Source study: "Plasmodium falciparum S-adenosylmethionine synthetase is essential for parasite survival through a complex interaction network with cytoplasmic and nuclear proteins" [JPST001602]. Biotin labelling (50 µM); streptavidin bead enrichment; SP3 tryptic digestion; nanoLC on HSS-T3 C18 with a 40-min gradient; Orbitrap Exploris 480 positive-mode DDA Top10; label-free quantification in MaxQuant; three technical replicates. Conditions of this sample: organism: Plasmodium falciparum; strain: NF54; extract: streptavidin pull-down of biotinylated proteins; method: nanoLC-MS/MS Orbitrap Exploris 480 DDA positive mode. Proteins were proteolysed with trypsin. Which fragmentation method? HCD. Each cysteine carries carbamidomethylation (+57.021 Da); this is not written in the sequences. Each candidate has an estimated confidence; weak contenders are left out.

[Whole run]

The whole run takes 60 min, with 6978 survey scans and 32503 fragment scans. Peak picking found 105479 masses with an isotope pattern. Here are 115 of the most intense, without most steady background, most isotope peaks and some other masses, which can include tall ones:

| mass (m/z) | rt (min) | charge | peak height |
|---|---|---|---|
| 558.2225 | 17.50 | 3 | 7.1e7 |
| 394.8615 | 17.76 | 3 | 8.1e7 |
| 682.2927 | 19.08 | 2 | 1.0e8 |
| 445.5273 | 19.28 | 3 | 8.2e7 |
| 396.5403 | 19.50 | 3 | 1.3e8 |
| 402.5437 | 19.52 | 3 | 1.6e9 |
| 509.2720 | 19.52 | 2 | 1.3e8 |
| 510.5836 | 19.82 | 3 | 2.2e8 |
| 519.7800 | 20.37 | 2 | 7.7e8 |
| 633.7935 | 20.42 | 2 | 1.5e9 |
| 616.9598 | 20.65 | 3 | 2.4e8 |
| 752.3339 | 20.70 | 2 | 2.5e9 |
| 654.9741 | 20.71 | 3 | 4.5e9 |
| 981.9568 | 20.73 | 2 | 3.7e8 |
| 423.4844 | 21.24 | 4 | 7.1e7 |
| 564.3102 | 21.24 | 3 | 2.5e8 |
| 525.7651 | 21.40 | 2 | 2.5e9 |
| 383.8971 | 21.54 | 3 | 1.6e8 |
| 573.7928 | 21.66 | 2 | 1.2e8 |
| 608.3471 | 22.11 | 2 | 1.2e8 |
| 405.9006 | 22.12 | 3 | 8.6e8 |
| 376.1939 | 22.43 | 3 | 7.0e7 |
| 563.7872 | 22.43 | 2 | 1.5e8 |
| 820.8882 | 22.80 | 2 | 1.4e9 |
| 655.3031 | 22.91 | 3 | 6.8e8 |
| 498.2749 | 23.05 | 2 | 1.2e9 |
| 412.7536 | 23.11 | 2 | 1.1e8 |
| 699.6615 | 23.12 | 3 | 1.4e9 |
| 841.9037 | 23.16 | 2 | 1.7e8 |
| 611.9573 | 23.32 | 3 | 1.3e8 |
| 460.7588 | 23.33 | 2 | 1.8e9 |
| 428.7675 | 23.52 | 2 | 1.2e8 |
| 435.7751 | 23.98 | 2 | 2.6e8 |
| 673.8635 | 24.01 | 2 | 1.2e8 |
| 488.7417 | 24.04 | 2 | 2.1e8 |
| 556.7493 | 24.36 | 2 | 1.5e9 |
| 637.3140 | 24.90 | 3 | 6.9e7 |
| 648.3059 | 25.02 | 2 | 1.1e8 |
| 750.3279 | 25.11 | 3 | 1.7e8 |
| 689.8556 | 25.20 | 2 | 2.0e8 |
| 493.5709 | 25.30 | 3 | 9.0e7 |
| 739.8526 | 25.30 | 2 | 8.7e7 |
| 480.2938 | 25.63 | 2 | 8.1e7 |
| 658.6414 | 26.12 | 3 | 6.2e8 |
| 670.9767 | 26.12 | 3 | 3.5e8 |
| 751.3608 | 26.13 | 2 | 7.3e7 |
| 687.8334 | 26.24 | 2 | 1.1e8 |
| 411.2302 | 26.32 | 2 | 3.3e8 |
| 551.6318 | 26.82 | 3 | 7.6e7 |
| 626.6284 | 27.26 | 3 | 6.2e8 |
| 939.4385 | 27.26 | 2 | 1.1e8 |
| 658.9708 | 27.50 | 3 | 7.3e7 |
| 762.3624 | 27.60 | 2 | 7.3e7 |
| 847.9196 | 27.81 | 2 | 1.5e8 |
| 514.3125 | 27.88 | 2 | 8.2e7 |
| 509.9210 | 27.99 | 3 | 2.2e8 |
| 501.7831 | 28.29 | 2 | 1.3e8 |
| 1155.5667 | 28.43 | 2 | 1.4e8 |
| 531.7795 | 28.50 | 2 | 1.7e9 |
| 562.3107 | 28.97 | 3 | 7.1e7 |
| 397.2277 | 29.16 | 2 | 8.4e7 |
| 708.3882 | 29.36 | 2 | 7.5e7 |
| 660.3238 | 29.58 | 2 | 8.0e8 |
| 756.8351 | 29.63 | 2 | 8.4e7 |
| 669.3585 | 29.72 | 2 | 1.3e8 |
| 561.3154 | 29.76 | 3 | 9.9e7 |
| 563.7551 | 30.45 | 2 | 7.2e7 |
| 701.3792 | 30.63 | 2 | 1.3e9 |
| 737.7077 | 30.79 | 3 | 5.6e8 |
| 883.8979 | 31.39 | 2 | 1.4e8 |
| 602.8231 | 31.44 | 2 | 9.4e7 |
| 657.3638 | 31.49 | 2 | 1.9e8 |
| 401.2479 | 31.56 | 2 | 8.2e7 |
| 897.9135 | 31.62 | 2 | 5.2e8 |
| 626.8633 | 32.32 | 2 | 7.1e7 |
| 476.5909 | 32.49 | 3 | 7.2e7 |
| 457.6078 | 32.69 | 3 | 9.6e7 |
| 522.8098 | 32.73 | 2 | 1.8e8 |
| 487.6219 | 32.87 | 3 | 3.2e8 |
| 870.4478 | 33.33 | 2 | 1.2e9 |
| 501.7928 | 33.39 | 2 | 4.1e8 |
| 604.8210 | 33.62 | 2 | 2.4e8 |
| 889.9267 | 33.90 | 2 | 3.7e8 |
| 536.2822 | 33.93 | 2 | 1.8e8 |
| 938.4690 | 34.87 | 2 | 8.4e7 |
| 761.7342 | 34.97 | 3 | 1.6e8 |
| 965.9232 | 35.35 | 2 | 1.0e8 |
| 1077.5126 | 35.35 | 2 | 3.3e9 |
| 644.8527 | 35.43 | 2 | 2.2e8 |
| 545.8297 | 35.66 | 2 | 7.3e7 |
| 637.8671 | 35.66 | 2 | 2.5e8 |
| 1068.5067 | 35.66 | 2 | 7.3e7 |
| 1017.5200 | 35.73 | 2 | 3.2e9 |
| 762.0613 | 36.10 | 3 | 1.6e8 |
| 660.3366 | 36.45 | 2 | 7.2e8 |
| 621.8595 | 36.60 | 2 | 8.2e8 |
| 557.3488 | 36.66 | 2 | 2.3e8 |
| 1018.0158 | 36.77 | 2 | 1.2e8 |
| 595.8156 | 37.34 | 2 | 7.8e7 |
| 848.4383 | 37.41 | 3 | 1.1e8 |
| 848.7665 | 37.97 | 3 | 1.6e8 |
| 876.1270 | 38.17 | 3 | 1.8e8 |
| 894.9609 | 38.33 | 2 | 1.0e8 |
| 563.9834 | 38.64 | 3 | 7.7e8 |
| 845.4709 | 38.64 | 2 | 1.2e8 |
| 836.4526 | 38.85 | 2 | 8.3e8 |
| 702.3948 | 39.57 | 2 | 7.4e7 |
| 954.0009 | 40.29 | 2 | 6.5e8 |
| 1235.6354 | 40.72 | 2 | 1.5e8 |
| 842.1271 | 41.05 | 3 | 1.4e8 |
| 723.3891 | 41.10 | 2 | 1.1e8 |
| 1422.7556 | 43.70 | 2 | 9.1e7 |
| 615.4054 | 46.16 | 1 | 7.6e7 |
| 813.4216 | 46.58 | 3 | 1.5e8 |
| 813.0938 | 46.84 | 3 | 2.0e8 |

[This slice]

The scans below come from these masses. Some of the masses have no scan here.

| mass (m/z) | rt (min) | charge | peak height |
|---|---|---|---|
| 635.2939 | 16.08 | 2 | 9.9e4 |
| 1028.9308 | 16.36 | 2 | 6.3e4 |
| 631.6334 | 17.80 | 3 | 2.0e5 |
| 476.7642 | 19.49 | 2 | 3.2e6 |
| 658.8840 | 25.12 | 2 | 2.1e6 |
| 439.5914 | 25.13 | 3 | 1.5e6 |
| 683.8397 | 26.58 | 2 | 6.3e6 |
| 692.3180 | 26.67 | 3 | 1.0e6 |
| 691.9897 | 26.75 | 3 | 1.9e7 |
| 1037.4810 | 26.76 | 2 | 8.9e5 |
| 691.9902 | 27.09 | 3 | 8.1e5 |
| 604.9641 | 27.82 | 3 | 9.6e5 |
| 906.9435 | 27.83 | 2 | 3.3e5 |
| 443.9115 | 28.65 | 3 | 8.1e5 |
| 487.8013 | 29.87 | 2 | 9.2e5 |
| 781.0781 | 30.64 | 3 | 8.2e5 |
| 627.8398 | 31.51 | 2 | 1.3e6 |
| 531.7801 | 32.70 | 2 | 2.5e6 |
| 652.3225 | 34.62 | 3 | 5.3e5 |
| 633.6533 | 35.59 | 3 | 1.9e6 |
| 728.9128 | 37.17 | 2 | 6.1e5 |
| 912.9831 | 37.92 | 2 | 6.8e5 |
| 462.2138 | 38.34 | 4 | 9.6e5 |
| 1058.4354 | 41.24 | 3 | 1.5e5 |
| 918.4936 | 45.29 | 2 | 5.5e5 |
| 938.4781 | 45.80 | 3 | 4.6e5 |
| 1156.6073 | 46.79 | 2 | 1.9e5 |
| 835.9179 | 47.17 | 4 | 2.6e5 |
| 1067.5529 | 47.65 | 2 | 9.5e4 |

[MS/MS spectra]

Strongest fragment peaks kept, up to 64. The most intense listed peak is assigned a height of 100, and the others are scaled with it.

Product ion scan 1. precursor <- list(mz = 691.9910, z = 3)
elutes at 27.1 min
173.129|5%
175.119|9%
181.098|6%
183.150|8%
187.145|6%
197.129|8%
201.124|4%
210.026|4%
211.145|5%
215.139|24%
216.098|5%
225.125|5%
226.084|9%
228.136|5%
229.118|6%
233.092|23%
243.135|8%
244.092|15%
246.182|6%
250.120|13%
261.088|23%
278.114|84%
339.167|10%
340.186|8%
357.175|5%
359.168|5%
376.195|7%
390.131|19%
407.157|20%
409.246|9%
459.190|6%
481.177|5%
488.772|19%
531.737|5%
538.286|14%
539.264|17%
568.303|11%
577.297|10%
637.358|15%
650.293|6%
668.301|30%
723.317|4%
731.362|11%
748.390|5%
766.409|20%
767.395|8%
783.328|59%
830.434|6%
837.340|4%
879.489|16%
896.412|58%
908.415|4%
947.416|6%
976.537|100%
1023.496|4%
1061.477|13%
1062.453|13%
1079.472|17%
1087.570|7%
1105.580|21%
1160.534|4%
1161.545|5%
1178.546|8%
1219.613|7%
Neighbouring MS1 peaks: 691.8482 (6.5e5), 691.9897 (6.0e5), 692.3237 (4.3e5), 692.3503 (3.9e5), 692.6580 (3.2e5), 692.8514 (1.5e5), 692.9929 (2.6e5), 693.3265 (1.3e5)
Assigned peaks: 175.119 [y1]; 376.195 [y3]; 539.264 [y4]; 668.301 [y5]; 783.328 [y6]; 896.412 [y7]; 243.135 [b2]; 357.175 [b3]; 1079.472 [b9]; 1178.546 [b10]; 359.168 [y3-17]; 650.293 [y5-18]; 225.125 [b2-18]; 339.167 [b3-18]; 947.416 [b8-18]; 1061.477 [b9-18]; 1062.453 [b9-17]; 1160.534 [b10-18]; 215.139 [a2]; 407.157 [internal EYN]; 481.177 [internal HDNN]; 1161.545 [b10-18 isotope]
Possible peptides:
#1 ELNLEHDNNVLDEYNSR [very strong, 99%]

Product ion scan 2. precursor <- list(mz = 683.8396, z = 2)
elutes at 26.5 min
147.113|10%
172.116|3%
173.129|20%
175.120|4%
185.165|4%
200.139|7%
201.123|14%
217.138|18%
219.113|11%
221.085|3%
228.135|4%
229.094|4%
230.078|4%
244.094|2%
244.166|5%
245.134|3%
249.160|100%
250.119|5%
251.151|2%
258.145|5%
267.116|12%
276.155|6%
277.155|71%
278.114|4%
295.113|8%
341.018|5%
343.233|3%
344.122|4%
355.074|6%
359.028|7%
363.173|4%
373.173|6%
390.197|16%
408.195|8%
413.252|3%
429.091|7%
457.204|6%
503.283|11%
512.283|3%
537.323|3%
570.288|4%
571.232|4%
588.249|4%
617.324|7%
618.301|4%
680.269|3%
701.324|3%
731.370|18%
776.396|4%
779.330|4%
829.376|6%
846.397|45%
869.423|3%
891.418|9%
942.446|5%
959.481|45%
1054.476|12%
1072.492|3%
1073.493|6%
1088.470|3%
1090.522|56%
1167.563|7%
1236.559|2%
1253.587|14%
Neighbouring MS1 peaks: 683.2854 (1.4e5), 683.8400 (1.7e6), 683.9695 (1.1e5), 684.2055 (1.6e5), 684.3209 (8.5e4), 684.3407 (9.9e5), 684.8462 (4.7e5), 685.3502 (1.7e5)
Assigned peaks: 147.113 [y1]; 276.155 [y2]; 390.197 [y3]; 503.283 [y4]; 617.324 [y5]; 731.370 [y6]; 846.397 [y7]; 959.481 [y8]; 1090.522 [y9]; 1253.587 [y10]; 277.155 [b2]; 408.195 [b3]; 258.145 [y2-18]; 373.173 [y3-17]; 829.376 [y7-17]; 942.446 [y8-17]; 1236.559 [y10-17]; 618.301 [b5-18]; 249.160 [a2]; 200.139 [internal NL-28]; 217.138 [internal MI-28]; 228.135 [internal NL]; 229.094 [internal NN]; 230.078 [internal DN]; 244.094 [internal NE]; 245.134 [internal MI]; 267.116 [internal YM-28]; 295.113 [internal YM]; 344.122 [internal DNN]; 457.204 [internal IDNN]
Possible peptides:
#1 IYMIDNNLNEK [very strong, 99%]

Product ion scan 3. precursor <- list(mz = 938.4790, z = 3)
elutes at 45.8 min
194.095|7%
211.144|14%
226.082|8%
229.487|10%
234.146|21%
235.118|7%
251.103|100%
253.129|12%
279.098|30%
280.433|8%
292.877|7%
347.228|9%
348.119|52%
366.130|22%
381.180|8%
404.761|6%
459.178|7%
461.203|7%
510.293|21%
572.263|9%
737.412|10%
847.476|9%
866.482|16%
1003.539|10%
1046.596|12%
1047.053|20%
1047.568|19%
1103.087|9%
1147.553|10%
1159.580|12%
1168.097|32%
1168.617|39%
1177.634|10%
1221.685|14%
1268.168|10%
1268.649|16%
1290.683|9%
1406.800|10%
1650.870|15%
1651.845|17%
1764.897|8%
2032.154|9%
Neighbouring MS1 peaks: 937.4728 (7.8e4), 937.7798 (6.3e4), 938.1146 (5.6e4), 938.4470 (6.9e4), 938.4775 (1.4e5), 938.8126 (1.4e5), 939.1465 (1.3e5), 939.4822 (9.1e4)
Assigned peaks: 234.146 [y2]; 347.228 [y3]; 510.293 [y4]; 737.412 [y6]; 1221.685 [y10]; 1406.800 [y12]; 1650.870 [y14]; 1003.539 [y17^2+]; 1047.053 [y18^2+]; 1168.097 [y20^2+]; 1268.168 [y22^2+]; 279.098 [b2]; 366.130 [b3]; 1159.580 [y20-17^2+]; 348.119 [b3-18]; 461.203 [b4-18]; 251.103 [a2]
Possible peptides:
#1 DYSINQSELIEDGKELIENIYLSK [very strong, 99%]

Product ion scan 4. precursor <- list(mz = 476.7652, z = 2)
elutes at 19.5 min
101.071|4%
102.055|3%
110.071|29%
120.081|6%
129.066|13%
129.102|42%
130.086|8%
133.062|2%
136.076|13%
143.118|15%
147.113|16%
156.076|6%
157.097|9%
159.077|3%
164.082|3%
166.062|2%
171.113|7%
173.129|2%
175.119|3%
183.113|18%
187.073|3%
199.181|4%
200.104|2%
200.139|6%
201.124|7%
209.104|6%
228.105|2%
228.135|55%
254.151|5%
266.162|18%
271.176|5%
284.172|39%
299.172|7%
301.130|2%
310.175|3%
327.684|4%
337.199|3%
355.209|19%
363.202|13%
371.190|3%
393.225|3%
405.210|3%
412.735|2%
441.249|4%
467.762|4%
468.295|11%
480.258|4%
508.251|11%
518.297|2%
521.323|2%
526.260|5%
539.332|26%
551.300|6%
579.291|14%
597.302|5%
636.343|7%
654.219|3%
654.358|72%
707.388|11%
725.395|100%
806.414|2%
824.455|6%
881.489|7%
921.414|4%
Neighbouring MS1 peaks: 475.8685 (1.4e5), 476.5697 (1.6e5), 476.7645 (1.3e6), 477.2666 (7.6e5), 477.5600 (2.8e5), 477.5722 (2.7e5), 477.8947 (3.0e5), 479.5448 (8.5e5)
Assigned peaks: -
Possible peptides: unknown

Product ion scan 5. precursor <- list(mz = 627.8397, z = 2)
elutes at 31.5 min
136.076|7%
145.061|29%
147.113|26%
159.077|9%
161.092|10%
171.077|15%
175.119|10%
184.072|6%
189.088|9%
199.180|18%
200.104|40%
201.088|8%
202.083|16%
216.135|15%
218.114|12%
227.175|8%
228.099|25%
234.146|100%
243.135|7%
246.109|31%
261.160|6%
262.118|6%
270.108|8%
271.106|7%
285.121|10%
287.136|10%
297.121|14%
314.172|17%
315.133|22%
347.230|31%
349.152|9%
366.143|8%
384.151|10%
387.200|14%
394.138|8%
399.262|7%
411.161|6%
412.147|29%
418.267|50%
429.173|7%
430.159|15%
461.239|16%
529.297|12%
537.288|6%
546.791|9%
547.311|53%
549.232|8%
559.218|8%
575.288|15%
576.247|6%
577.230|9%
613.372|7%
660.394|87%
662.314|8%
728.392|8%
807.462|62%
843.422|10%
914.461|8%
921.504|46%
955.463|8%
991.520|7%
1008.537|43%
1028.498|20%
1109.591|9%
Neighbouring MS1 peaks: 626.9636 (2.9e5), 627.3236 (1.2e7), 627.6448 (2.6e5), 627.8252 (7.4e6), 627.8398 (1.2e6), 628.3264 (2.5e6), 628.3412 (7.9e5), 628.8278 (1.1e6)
Assigned peaks: 175.119 [y1]; 387.200 [y3]; 613.372 [y5]; 728.392 [y6]; 843.422 [y7]; 914.461 [y8]; 1028.498 [y9]; 227.175 [b2]; 199.180 [a2]
Possible peptides:
#1 ILNADDLIPDR [strong, 90%]

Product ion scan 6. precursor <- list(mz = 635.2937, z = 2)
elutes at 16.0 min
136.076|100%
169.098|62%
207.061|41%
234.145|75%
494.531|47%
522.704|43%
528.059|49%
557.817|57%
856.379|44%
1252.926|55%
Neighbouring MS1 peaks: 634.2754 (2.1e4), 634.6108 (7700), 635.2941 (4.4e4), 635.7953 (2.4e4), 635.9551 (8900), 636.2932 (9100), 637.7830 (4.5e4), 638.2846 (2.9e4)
Assigned peaks: 234.145 [y2]; 169.098 [b2]; 136.076 [imm. Y]
Possible peptides:
#1 APSM[+15.9949]NDQLYSK [weak, 60%]
#2 other [weak, 40%]

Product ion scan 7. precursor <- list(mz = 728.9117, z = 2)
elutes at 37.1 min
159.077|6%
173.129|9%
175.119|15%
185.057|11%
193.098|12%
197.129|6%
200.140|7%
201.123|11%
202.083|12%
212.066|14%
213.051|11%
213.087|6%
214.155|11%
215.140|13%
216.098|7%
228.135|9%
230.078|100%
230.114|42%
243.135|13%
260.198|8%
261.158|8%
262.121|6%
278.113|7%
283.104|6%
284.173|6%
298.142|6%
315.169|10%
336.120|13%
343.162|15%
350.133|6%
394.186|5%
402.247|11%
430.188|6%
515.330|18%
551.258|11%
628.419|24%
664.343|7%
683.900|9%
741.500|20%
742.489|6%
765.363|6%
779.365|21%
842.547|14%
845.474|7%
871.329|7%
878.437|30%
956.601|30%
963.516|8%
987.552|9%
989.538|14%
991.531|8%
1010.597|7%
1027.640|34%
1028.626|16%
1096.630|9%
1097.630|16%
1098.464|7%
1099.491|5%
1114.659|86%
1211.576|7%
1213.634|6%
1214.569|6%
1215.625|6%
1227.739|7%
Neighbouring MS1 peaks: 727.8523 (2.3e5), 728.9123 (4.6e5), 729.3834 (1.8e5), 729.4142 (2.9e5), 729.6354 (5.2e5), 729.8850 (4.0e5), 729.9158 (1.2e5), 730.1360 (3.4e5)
Assigned peaks: 175.119 [y1]; 402.247 [y3]; 515.330 [y4]; 628.419 [y5]; 741.500 [y6]; 842.547 [y7]; 1114.659 [y10]; 1227.739 [y11]; 230.078 [b2]; 343.162 [b3]; 1010.597 [y9-17]; 1097.630 [y10-17]; 212.066 [b2-18]; 213.051 [b2-17]; 202.083 [a2]; 315.169 [a3]; 159.077 [internal SA]; 173.129 [internal IS-28]; 197.129 [internal TL-18]; 200.140 [internal NI-28]; 201.123 [internal IS]; 215.140 [internal TL]; 216.098 [internal NT]; 228.135 [internal NI]
Possible peptides:
#1 DNISANTLLLNLR [very strong, 99%]

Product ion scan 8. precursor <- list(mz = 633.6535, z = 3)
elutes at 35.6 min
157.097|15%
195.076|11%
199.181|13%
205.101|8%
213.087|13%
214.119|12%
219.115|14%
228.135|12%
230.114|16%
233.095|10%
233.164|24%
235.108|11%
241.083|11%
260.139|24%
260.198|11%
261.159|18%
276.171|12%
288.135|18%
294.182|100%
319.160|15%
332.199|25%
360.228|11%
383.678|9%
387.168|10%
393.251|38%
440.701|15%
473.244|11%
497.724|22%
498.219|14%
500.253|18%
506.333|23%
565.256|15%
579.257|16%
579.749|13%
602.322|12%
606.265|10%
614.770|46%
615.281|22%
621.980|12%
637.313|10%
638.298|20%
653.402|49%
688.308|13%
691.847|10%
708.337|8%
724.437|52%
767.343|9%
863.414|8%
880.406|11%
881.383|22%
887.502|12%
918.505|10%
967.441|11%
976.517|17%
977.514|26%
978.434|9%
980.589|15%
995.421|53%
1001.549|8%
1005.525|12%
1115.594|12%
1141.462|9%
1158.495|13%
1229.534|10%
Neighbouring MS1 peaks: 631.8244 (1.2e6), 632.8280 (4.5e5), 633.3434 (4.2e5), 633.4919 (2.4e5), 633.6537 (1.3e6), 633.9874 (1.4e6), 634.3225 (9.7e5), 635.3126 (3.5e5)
Assigned peaks: 294.182 [y2]; 393.251 [y3]; 506.333 [y4]; 653.402 [y5]; 724.437 [y6]; 887.502 [y7]; 1001.549 [y8]; 1115.594 [y9]; 276.171 [y2-18]; 241.083 [b2-17]; 387.168 [b3-18]; 500.253 [b4-18]; 637.313 [b5-18]; 638.298 [b5-17]; 319.160 [b5-18^2+]; 767.343 [b6-17]; 383.678 [b6-18^2+]; 880.406 [b7-18]; 881.383 [b7-17]; 440.701 [b7-18^2+]; 995.421 [b8-17]; 497.724 [b8-18^2+]; 498.219 [b8-17^2+]; 1158.495 [b9-17]; 579.257 [b9-18^2+]; 579.749 [b9-17^2+]; 1229.534 [b10-17]; 614.770 [b10-18^2+]; 688.308 [b11-18^2+]; 230.114 [a2]; 219.115 [internal AF]; 233.164 [internal FI-28]; 235.108 [internal YA]; 261.159 [internal FI]; 332.199 [internal AFL]; 360.228 [internal FLV]
Possible peptides:
#1 QEFIHENNYAFLVFK [very strong, 99%]

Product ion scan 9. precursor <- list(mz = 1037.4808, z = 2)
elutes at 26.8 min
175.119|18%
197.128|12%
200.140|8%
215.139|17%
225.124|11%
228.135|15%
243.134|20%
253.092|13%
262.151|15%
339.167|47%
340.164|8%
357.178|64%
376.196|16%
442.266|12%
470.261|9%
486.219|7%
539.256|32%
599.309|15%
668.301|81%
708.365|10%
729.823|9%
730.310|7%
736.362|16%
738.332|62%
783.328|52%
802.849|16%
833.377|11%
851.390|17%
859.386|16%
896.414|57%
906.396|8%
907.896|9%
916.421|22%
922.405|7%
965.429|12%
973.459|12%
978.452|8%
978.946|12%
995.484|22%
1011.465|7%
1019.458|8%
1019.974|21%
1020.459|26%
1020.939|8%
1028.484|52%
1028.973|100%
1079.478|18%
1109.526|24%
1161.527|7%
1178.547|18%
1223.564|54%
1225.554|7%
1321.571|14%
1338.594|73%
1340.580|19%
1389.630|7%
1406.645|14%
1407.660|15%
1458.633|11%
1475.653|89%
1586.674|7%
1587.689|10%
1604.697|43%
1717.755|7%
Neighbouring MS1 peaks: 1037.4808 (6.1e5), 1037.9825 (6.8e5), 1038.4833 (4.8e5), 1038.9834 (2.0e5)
The same neutral mass as scan 1, at another charge and at about the same time. Shared peaks include that scan's b9, b10, y1, y3, y4, y5, y6 and y7.
Assigned peaks: 175.119 [y1]; 262.151 [y2]; 376.196 [y3]; 539.256 [y4]; 668.301 [y5]; 783.328 [y6]; 896.414 [y7]; 995.484 [y8]; 1109.526 [y9]; 1223.564 [y10]; 1338.594 [y11]; 1475.653 [y12]; 738.332 [y12^2+]; 1604.697 [y13]; 802.849 [y13^2+]; 859.386 [y14^2+]; 916.421 [y15^2+]; 243.134 [b2]; 357.178 [b3]; 470.261 [b4]; 599.309 [b5]; 736.362 [b6]; 851.390 [b7]; 965.429 [b8]; 1079.478 [b9]; 1178.547 [b10]; 1406.645 [b12]; 978.452 [y8-17]; 1321.571 [y11-17]; 1458.633 [y12-17]; 729.823 [y12-17^2+]; 1586.674 [y13-18]; 907.896 [y15-17^2+]; 225.124 [b2-18]; 339.167 [b3-18]; 833.377 [b7-18]; 1161.527 [b10-17]; 1389.630 [b12-17]; 215.139 [a2]; 442.266 [a4]; 708.365 [a6]; 1028.484 [precursor-18^2+]; 1028.973 [precursor-17^2+]; 200.140 [internal LN-28]; 228.135 [internal LN]; 253.092 [internal HD]; 1407.660 [b12 isotope]; 1587.689 [y13-18 isotope]
Possible peptides:
#1 ELNLEHDNNVLDEYNSR [very strong, 99%]

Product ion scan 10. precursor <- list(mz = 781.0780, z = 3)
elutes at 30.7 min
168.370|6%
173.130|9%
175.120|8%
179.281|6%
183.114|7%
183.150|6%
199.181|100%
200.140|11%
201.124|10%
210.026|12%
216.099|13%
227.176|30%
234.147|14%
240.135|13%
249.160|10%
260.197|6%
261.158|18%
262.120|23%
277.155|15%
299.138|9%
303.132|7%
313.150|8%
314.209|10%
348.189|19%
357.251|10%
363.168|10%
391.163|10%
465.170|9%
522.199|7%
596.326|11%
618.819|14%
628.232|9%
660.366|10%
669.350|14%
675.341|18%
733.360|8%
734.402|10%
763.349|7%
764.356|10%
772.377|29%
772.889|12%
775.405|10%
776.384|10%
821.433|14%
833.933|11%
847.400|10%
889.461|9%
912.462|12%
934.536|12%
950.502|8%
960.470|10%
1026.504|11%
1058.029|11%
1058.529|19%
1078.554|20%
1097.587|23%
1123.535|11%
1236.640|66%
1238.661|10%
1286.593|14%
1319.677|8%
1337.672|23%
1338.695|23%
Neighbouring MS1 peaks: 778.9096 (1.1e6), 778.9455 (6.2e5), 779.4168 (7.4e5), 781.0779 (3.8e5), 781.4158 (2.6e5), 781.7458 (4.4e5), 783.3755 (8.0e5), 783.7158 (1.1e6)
Assigned peaks: 261.158 [y2]; 348.189 [y3]; 660.366 [y6]; 775.405 [y7]; 912.462 [y8]; 1026.504 [y9]; 1236.640 [y11]; 618.819 [y11^2+]; 1337.672 [y12]; 669.350 [y12^2+]; 1058.029 [y19^2+]; 227.176 [b2]; 314.209 [b3]; 1319.677 [y12-18]; 199.181 [a2]; 303.132 [internal STN]; 363.168 [internal TNF]; 1058.529 [y19^2+ isotope]
Possible peptides:
#1 LISTNFNTLTPINHDQALSNK [very strong, 99%]

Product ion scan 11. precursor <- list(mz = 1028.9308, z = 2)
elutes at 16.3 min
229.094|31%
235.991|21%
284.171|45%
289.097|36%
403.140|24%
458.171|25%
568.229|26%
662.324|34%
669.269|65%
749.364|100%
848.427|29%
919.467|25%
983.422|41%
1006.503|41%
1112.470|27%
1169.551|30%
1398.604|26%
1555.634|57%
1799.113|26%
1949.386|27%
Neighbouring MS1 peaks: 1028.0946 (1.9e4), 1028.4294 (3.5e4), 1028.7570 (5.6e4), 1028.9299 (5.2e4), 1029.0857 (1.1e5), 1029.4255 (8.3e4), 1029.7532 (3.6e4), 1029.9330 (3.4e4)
Assigned peaks: 568.229 [y4]; 669.269 [y5]; 983.422 [y8]; 1112.470 [y9]; 1555.634 [y13]; 289.097 [b2]; 403.140 [b3]
Possible peptides:
#1 CQNVTNNNESNITCCTK [strong, 90%]

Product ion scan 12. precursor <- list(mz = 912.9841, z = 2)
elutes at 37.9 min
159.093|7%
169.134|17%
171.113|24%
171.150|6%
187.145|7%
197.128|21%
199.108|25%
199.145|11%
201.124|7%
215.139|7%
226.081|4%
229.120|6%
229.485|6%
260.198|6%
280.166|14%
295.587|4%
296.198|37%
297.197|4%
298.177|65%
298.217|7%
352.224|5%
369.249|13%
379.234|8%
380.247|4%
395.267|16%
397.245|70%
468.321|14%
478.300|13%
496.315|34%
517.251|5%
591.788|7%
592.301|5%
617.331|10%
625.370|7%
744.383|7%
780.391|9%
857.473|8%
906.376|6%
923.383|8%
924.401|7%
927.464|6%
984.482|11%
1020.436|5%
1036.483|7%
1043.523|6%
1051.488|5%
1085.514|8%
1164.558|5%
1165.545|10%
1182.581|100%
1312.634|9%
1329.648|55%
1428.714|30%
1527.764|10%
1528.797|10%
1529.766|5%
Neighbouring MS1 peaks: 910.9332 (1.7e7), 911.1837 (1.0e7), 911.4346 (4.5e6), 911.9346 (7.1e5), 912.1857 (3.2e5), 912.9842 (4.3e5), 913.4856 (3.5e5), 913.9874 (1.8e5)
Assigned peaks: 260.198 [y2]; 617.331 [y5]; 780.391 [y6]; 927.464 [y7]; 984.482 [y8]; 1182.581 [y10]; 591.788 [y10^2+]; 1329.648 [y11]; 1428.714 [y12]; 199.108 [b2]; 298.177 [b3]; 397.245 [b4]; 496.315 [b5]; 1165.545 [y10-17]; 1312.634 [y11-17]; 280.166 [b3-18]; 379.234 [b4-18]; 478.300 [b5-18]; 625.370 [b6-18]; 171.113 [a2]; 369.249 [a4]; 468.321 [a5]; 169.134 [internal PV-28]; 171.150 [internal VV-28]; 197.128 [internal PV]; 199.145 [internal VV]; 296.198 [internal PVV]; 395.267 [internal PVVV]
Possible peptides:
#1 TPVVVFPTGFYNNEIK [very strong, 99%]

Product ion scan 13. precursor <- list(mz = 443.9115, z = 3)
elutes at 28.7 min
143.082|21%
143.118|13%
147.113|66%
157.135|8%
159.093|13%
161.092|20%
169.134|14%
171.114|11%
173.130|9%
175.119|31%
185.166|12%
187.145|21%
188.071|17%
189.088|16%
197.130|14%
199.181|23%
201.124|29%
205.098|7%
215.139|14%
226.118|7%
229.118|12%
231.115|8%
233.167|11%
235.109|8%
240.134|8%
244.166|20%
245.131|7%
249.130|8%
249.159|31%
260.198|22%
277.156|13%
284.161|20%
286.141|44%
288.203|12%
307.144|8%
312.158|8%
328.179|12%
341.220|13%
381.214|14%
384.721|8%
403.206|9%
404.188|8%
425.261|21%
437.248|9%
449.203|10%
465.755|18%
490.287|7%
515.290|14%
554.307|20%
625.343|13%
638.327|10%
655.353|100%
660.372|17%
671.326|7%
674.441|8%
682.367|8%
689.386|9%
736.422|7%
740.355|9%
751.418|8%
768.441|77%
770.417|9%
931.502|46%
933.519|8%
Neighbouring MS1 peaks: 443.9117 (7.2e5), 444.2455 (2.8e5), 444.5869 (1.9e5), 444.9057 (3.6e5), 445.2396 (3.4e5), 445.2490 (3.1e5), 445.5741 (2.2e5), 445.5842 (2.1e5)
Assigned peaks: 175.119 [y1]; 288.203 [y2]; 425.261 [y3]; 554.307 [y4]; 655.353 [y5]; 328.179 [y5^2+]; 768.441 [y6]; 384.721 [y6^2+]; 931.502 [y7]; 171.114 [b2]; 286.141 [b3]; 638.327 [y5-17]; 751.418 [y6-17]; 381.214 [b4-18]; 143.118 [a2]; 449.203 [internal GDLY]
Possible peptides:
#1 IGDLYITEHLR [very strong, 99%]

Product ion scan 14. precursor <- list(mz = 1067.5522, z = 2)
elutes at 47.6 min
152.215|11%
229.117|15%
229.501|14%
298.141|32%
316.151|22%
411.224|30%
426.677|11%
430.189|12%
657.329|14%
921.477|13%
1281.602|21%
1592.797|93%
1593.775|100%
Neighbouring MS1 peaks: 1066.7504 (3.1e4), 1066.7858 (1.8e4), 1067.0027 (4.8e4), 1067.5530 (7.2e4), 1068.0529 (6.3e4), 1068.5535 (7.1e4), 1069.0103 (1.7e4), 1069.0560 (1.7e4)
Assigned peaks: 921.477 [y7]; 1281.602 [y10]; 1592.797 [y13]; 229.117 [b2]; 316.151 [b3]; 298.141 [b3-18]; 411.224 [b4-18]
Possible peptides:
#1 EVSLLPTLMNDIIENYNR [strong, 90%]

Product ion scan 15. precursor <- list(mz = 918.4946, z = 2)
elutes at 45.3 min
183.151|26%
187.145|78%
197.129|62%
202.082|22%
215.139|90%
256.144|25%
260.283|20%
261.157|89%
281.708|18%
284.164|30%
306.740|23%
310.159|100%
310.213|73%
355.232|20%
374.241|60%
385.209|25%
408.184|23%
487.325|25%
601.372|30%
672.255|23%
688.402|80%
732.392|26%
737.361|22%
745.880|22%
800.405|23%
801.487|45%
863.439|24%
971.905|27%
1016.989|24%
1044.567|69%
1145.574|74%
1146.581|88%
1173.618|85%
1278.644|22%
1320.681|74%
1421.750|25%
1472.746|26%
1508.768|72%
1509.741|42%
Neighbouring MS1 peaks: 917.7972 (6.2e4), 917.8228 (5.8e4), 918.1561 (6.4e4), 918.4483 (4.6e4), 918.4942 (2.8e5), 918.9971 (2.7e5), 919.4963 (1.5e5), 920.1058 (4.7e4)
Assigned peaks: 261.157 [y2]; 374.241 [y3]; 487.325 [y4]; 601.372 [y5]; 688.402 [y6]; 801.487 [y7]; 1044.567 [y9]; 1173.618 [y10]; 1320.681 [y11]; 1508.768 [y13]; 215.139 [b2]; 745.880 [y13-18^2+]; 197.129 [b2-18]; 310.213 [b3-18]; 187.145 [a2]; 202.082 [internal SN]
Possible peptides:
#1 LTLSTFENELSNLINK [very strong, 99%]

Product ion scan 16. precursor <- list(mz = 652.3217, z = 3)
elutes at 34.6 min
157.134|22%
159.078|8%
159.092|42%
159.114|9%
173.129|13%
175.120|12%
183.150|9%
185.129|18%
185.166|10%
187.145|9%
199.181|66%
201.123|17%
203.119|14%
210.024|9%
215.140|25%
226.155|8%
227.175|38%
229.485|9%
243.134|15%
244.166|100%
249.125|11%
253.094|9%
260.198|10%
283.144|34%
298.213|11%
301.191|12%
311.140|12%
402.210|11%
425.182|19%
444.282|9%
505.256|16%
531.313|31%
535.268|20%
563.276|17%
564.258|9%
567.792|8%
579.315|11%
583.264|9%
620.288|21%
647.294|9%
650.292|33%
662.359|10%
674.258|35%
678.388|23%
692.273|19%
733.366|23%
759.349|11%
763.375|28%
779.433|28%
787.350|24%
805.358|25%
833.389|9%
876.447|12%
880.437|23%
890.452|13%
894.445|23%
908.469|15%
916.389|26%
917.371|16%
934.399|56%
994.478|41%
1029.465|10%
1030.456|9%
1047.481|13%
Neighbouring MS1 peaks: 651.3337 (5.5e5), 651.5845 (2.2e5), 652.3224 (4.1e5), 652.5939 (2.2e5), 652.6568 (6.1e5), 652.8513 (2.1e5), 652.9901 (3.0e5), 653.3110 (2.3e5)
Assigned peaks: 244.166 [y2]; 444.282 [y4]; 531.313 [y5]; 678.388 [y6]; 779.433 [y7]; 908.469 [y8]; 692.273 [b5]; 805.358 [b6]; 934.399 [b7]; 1047.481 [b8]; 226.155 [y2-18]; 890.452 [y8-18]; 674.258 [b5-18]; 787.350 [b6-18]; 916.389 [b7-18]; 1029.465 [b8-18]; 249.125 [a2]
Possible peptides:
#1 EFYHDIEIETFSSIPK [very strong, 99%]

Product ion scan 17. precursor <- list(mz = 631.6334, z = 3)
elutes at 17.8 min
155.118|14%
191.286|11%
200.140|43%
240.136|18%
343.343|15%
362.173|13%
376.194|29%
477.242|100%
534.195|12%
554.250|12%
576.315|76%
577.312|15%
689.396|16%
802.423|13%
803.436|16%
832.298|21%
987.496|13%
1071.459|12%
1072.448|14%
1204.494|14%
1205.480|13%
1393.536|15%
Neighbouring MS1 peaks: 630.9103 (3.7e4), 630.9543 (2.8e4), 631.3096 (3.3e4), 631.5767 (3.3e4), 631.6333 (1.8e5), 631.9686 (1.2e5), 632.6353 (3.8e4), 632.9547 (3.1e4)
Assigned peaks: 376.194 [y4]; 477.242 [y5]; 576.315 [y6]; 689.396 [y7]; 803.436 [y8]; 1204.494 [b10]; 240.136 [b2-18]; 1072.448 [b9-18]
Possible peptides:
#1 EKETENEETNIVTGSGR [strong, 90%]

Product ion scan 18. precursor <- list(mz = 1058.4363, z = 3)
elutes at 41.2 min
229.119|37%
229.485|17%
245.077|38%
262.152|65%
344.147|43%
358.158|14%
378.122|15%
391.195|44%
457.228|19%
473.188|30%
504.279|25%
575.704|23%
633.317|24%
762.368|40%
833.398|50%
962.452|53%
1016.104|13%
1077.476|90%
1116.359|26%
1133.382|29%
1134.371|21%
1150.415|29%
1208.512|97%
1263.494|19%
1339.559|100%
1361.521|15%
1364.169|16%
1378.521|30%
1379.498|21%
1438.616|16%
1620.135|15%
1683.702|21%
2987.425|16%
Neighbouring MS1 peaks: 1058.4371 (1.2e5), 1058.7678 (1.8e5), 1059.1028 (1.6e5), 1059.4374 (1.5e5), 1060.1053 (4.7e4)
Assigned peaks: 262.152 [y2]; 391.195 [y3]; 504.279 [y4]; 633.317 [y5]; 762.368 [y6]; 833.398 [y7]; 962.452 [y8]; 1077.476 [y9]; 1208.512 [y10]; 1339.559 [y11]; 1438.616 [y12]; 1150.415 [b10]; 1263.494 [b11]; 1378.521 [b12]; 1133.382 [b10-17]; 229.119 [internal ID]; 245.077 [internal DE]; 344.147 [internal DID]; 457.228 [internal IDID]; 473.188 [internal DIDE]
Possible peptides:
#1 YNNNNDDDNAIDIDEVMMDEAEELESR [very strong, 99%]

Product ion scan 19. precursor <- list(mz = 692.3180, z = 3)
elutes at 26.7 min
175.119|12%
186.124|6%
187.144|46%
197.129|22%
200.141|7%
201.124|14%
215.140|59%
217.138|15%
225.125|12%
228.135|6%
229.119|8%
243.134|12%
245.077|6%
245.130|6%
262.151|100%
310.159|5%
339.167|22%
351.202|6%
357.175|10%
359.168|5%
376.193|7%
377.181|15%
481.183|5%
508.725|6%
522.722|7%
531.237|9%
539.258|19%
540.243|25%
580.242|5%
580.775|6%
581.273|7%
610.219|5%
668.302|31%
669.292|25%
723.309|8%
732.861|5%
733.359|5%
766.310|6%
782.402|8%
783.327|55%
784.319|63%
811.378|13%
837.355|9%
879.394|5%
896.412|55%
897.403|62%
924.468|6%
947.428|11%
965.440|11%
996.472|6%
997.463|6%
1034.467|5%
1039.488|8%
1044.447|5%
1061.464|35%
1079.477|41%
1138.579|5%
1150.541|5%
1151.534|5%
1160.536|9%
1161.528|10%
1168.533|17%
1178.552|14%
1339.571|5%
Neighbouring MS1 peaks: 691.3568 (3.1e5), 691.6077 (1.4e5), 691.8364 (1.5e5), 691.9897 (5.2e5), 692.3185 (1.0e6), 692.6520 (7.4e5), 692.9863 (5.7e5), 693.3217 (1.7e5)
Relative to scan 1, this peptide measures about 0.98 Da heavier. The peaks in common include that scan's b2, b3, b9, b10 and y1. Moved by the same mass: scan 1's y3 to 377.181, y4 to 540.243, y5 to 669.292, y6 to 784.319, y7 to 897.403.
Assigned peaks: 175.119 [y1]; 262.151 [y2]; 377.181 [y3]; 540.243 [y4]; 669.292 [y5]; 784.319 [y6]; 897.403 [y7]; 996.472 [y8]; 1339.571 [y11]; 243.134 [b2]; 357.175 [b3]; 965.440 [b8]; 1079.477 [b9]; 1178.552 [b10]; 245.130 [y2-17]; 359.168 [y3-18]; 766.310 [y6-18]; 879.394 [y7-18]; 225.125 [b2-18]; 339.167 [b3-18]; 947.428 [b8-18]; 1061.464 [b9-18]; 531.237 [b9-18^2+]; 1160.536 [b10-18]; 1161.528 [b10-17]; 580.775 [b10-18^2+]; 581.273 [b10-17^2+]; 215.140 [a2]; 200.141 [internal LN-28]; 201.124 [internal LD-28]; 228.135 [internal LN]; 229.119 [internal LD]; 245.077 [internal DE]; 481.183 [internal HDNN]
Possible peptides:
#1 ELNLEHDNNVLDEYN[+0.9840]SR [moderate, 80%]
#2 other [very weak, 20%]

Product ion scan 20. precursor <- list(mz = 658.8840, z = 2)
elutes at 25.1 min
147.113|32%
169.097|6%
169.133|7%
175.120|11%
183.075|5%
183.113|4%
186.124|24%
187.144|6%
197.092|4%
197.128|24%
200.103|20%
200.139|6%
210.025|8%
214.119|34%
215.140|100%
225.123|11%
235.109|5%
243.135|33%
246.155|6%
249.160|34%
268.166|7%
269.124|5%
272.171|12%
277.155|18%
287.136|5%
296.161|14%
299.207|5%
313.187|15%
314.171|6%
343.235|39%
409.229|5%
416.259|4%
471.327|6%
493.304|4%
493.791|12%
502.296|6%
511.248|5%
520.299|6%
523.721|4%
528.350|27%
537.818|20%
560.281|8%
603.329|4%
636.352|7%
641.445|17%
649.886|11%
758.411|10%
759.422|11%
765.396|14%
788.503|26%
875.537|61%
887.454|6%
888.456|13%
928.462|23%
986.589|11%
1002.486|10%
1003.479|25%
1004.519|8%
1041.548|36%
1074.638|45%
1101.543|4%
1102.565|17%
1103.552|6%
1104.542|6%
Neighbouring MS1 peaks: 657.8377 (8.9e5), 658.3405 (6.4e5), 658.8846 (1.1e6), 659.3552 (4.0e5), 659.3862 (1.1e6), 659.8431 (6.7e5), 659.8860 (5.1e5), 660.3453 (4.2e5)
Assigned peaks: 147.113 [y1]; 343.235 [y3]; 471.327 [y4]; 528.350 [y5]; 641.445 [y6]; 788.503 [y7]; 875.537 [y8]; 502.296 [y9^2+]; 1074.638 [y10]; 537.818 [y10^2+]; 243.135 [b2]; 314.171 [b3]; 493.304 [y9-18^2+]; 493.791 [y9-17^2+]; 225.123 [b2-18]; 296.161 [b3-18]; 511.248 [b5-18]; 215.140 [a2]; 649.886 [precursor-18^2+]; 169.133 [internal PV-28]; 186.124 [internal GK]; 197.128 [internal PV]; 200.103 [internal AQ]; 235.109 [internal SF]; 269.124 [internal AQS-18]; 287.136 [internal AQS]; 299.207 [internal LGK]
Possible peptides:
#1 EIAQSFLGKPVK [very strong, 99%]
Likely also present: VNVDEVGGEALGR [z=2] - 175.120 [y1]; 214.119 [b2]; 313.187 [b3]; 416.259 [y4]; 758.411 [y8]; 887.454 [y9]; 1002.486 [y10]

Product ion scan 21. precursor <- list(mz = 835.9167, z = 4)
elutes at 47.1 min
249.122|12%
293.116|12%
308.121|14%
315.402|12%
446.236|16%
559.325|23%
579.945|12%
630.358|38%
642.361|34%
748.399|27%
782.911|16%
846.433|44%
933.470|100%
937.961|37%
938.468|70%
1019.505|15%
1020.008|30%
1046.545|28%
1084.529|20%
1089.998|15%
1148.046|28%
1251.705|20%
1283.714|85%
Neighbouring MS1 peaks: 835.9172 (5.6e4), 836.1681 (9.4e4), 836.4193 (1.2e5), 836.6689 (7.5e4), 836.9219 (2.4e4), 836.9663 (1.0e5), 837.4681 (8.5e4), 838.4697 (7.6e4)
Assigned peaks: 446.236 [y4]; 559.325 [y5]; 630.358 [y6]; 846.433 [y8]; 933.470 [y9]; 1046.545 [y10]; 938.468 [y25^3+]; 748.399 [b14^2+]; 937.961 [b17^2+]; 1019.505 [b18^2+]; 1148.046 [b20^2+]; 782.911 [b15-18^2+]; 293.116 [internal YE]; 1020.008 [b18^2+ isotope]
Possible peptides:
#1 KADVNEFSGVVHLVSYEYEQISSEALEAAR [strong, 90%]

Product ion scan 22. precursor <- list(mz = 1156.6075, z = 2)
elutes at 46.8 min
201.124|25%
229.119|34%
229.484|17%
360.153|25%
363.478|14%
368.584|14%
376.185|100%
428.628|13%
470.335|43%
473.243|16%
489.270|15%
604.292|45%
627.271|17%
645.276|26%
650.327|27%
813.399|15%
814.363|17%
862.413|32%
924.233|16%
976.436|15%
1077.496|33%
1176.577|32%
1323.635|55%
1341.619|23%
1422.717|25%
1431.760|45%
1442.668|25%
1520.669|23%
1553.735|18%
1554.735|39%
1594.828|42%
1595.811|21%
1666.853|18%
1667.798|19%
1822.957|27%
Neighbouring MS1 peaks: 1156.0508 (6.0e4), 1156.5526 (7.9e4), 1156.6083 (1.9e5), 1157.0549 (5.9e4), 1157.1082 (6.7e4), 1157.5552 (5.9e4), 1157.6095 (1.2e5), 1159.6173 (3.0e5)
Assigned peaks: 470.335 [y4]; 1431.760 [y12]; 1594.828 [y13]; 1822.957 [y15]; 229.119 [b2]; 376.185 [b3]; 489.270 [b4]; 604.292 [b5]; 1176.577 [b10-18]; 201.124 [a2]
Possible peptides:
#1 DIFLDIYSNLQNQYNPLLK as its M+1 isotope [strong, 90%]

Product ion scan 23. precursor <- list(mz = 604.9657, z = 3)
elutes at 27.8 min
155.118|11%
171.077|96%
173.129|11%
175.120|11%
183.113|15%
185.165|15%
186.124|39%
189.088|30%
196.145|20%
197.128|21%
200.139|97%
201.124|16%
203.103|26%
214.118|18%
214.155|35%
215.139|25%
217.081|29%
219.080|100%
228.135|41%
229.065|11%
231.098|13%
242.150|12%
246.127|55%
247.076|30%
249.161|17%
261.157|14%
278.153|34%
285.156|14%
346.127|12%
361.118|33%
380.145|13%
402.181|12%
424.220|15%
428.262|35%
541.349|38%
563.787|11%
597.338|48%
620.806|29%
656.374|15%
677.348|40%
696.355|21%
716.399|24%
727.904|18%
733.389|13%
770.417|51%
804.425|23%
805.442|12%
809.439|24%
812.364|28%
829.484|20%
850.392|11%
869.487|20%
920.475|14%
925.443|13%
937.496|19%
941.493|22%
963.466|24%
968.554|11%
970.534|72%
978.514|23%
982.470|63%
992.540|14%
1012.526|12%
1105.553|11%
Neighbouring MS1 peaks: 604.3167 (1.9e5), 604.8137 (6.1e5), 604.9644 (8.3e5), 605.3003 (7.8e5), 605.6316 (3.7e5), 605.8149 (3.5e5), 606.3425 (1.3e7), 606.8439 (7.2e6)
Assigned peaks: 278.153 [y2]; 733.389 [y6]; 804.425 [y7]; 941.493 [y8]; 1012.526 [y9]; 563.787 [y10^2+]; 620.806 [y11^2+]; 677.348 [y12^2+]; 247.076 [b2]; 361.118 [b3]; 229.065 [b2-18]; 219.080 [a2]; 285.156 [internal ANV]
Possible peptides:
#1 DMNVINNAHANVEIMK [very strong, 99%]

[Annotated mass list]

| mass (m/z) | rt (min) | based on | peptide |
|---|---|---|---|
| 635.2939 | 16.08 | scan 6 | APSM[+15.9949]NDQLYSK (uncertain) |
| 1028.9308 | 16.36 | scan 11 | CQNVTNNNESNITCCTK |
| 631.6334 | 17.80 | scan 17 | EKETENEETNIVTGSGR |
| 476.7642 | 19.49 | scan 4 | not assigned |
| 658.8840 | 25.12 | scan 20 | EIAQSFLGKPVK |
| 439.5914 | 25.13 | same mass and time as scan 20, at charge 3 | EIAQSFLGKPVK |
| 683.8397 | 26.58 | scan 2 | IYMIDNNLNEK |
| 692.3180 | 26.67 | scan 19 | ELNLEHDNNVLDEYN[+0.9840]SR (uncertain) |
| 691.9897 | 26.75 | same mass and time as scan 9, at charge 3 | ELNLEHDNNVLDEYNSR |
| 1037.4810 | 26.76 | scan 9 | ELNLEHDNNVLDEYNSR |
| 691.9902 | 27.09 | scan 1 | ELNLEHDNNVLDEYNSR |
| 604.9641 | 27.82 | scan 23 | DMNVINNAHANVEIMK |
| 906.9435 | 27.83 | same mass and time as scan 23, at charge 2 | DMNVINNAHANVEIMK |
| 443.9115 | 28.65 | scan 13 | IGDLYITEHLR |
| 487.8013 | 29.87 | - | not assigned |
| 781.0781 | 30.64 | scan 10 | LISTNFNTLTPINHDQALSNK |
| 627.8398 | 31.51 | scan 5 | ILNADDLIPDR |
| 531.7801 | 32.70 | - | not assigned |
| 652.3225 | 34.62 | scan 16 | EFYHDIEIETFSSIPK |
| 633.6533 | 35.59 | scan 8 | QEFIHENNYAFLVFK |
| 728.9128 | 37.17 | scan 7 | DNISANTLLLNLR |
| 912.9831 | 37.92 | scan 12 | TPVVVFPTGFYNNEIK |
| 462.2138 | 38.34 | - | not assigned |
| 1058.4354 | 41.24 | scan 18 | YNNNNDDDNAIDIDEVMMDEAEELESR |
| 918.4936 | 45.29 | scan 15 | LTLSTFENELSNLINK |
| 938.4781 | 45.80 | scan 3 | DYSINQSELIEDGKELIENIYLSK |
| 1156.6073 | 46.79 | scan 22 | DIFLDIYSNLQNQYNPLLK as its M+1 isotope |
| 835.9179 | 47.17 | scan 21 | KADVNEFSGVVHLVSYEYEQISSEALEAAR |
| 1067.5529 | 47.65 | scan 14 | EVSLLPTLMNDIIENYNR |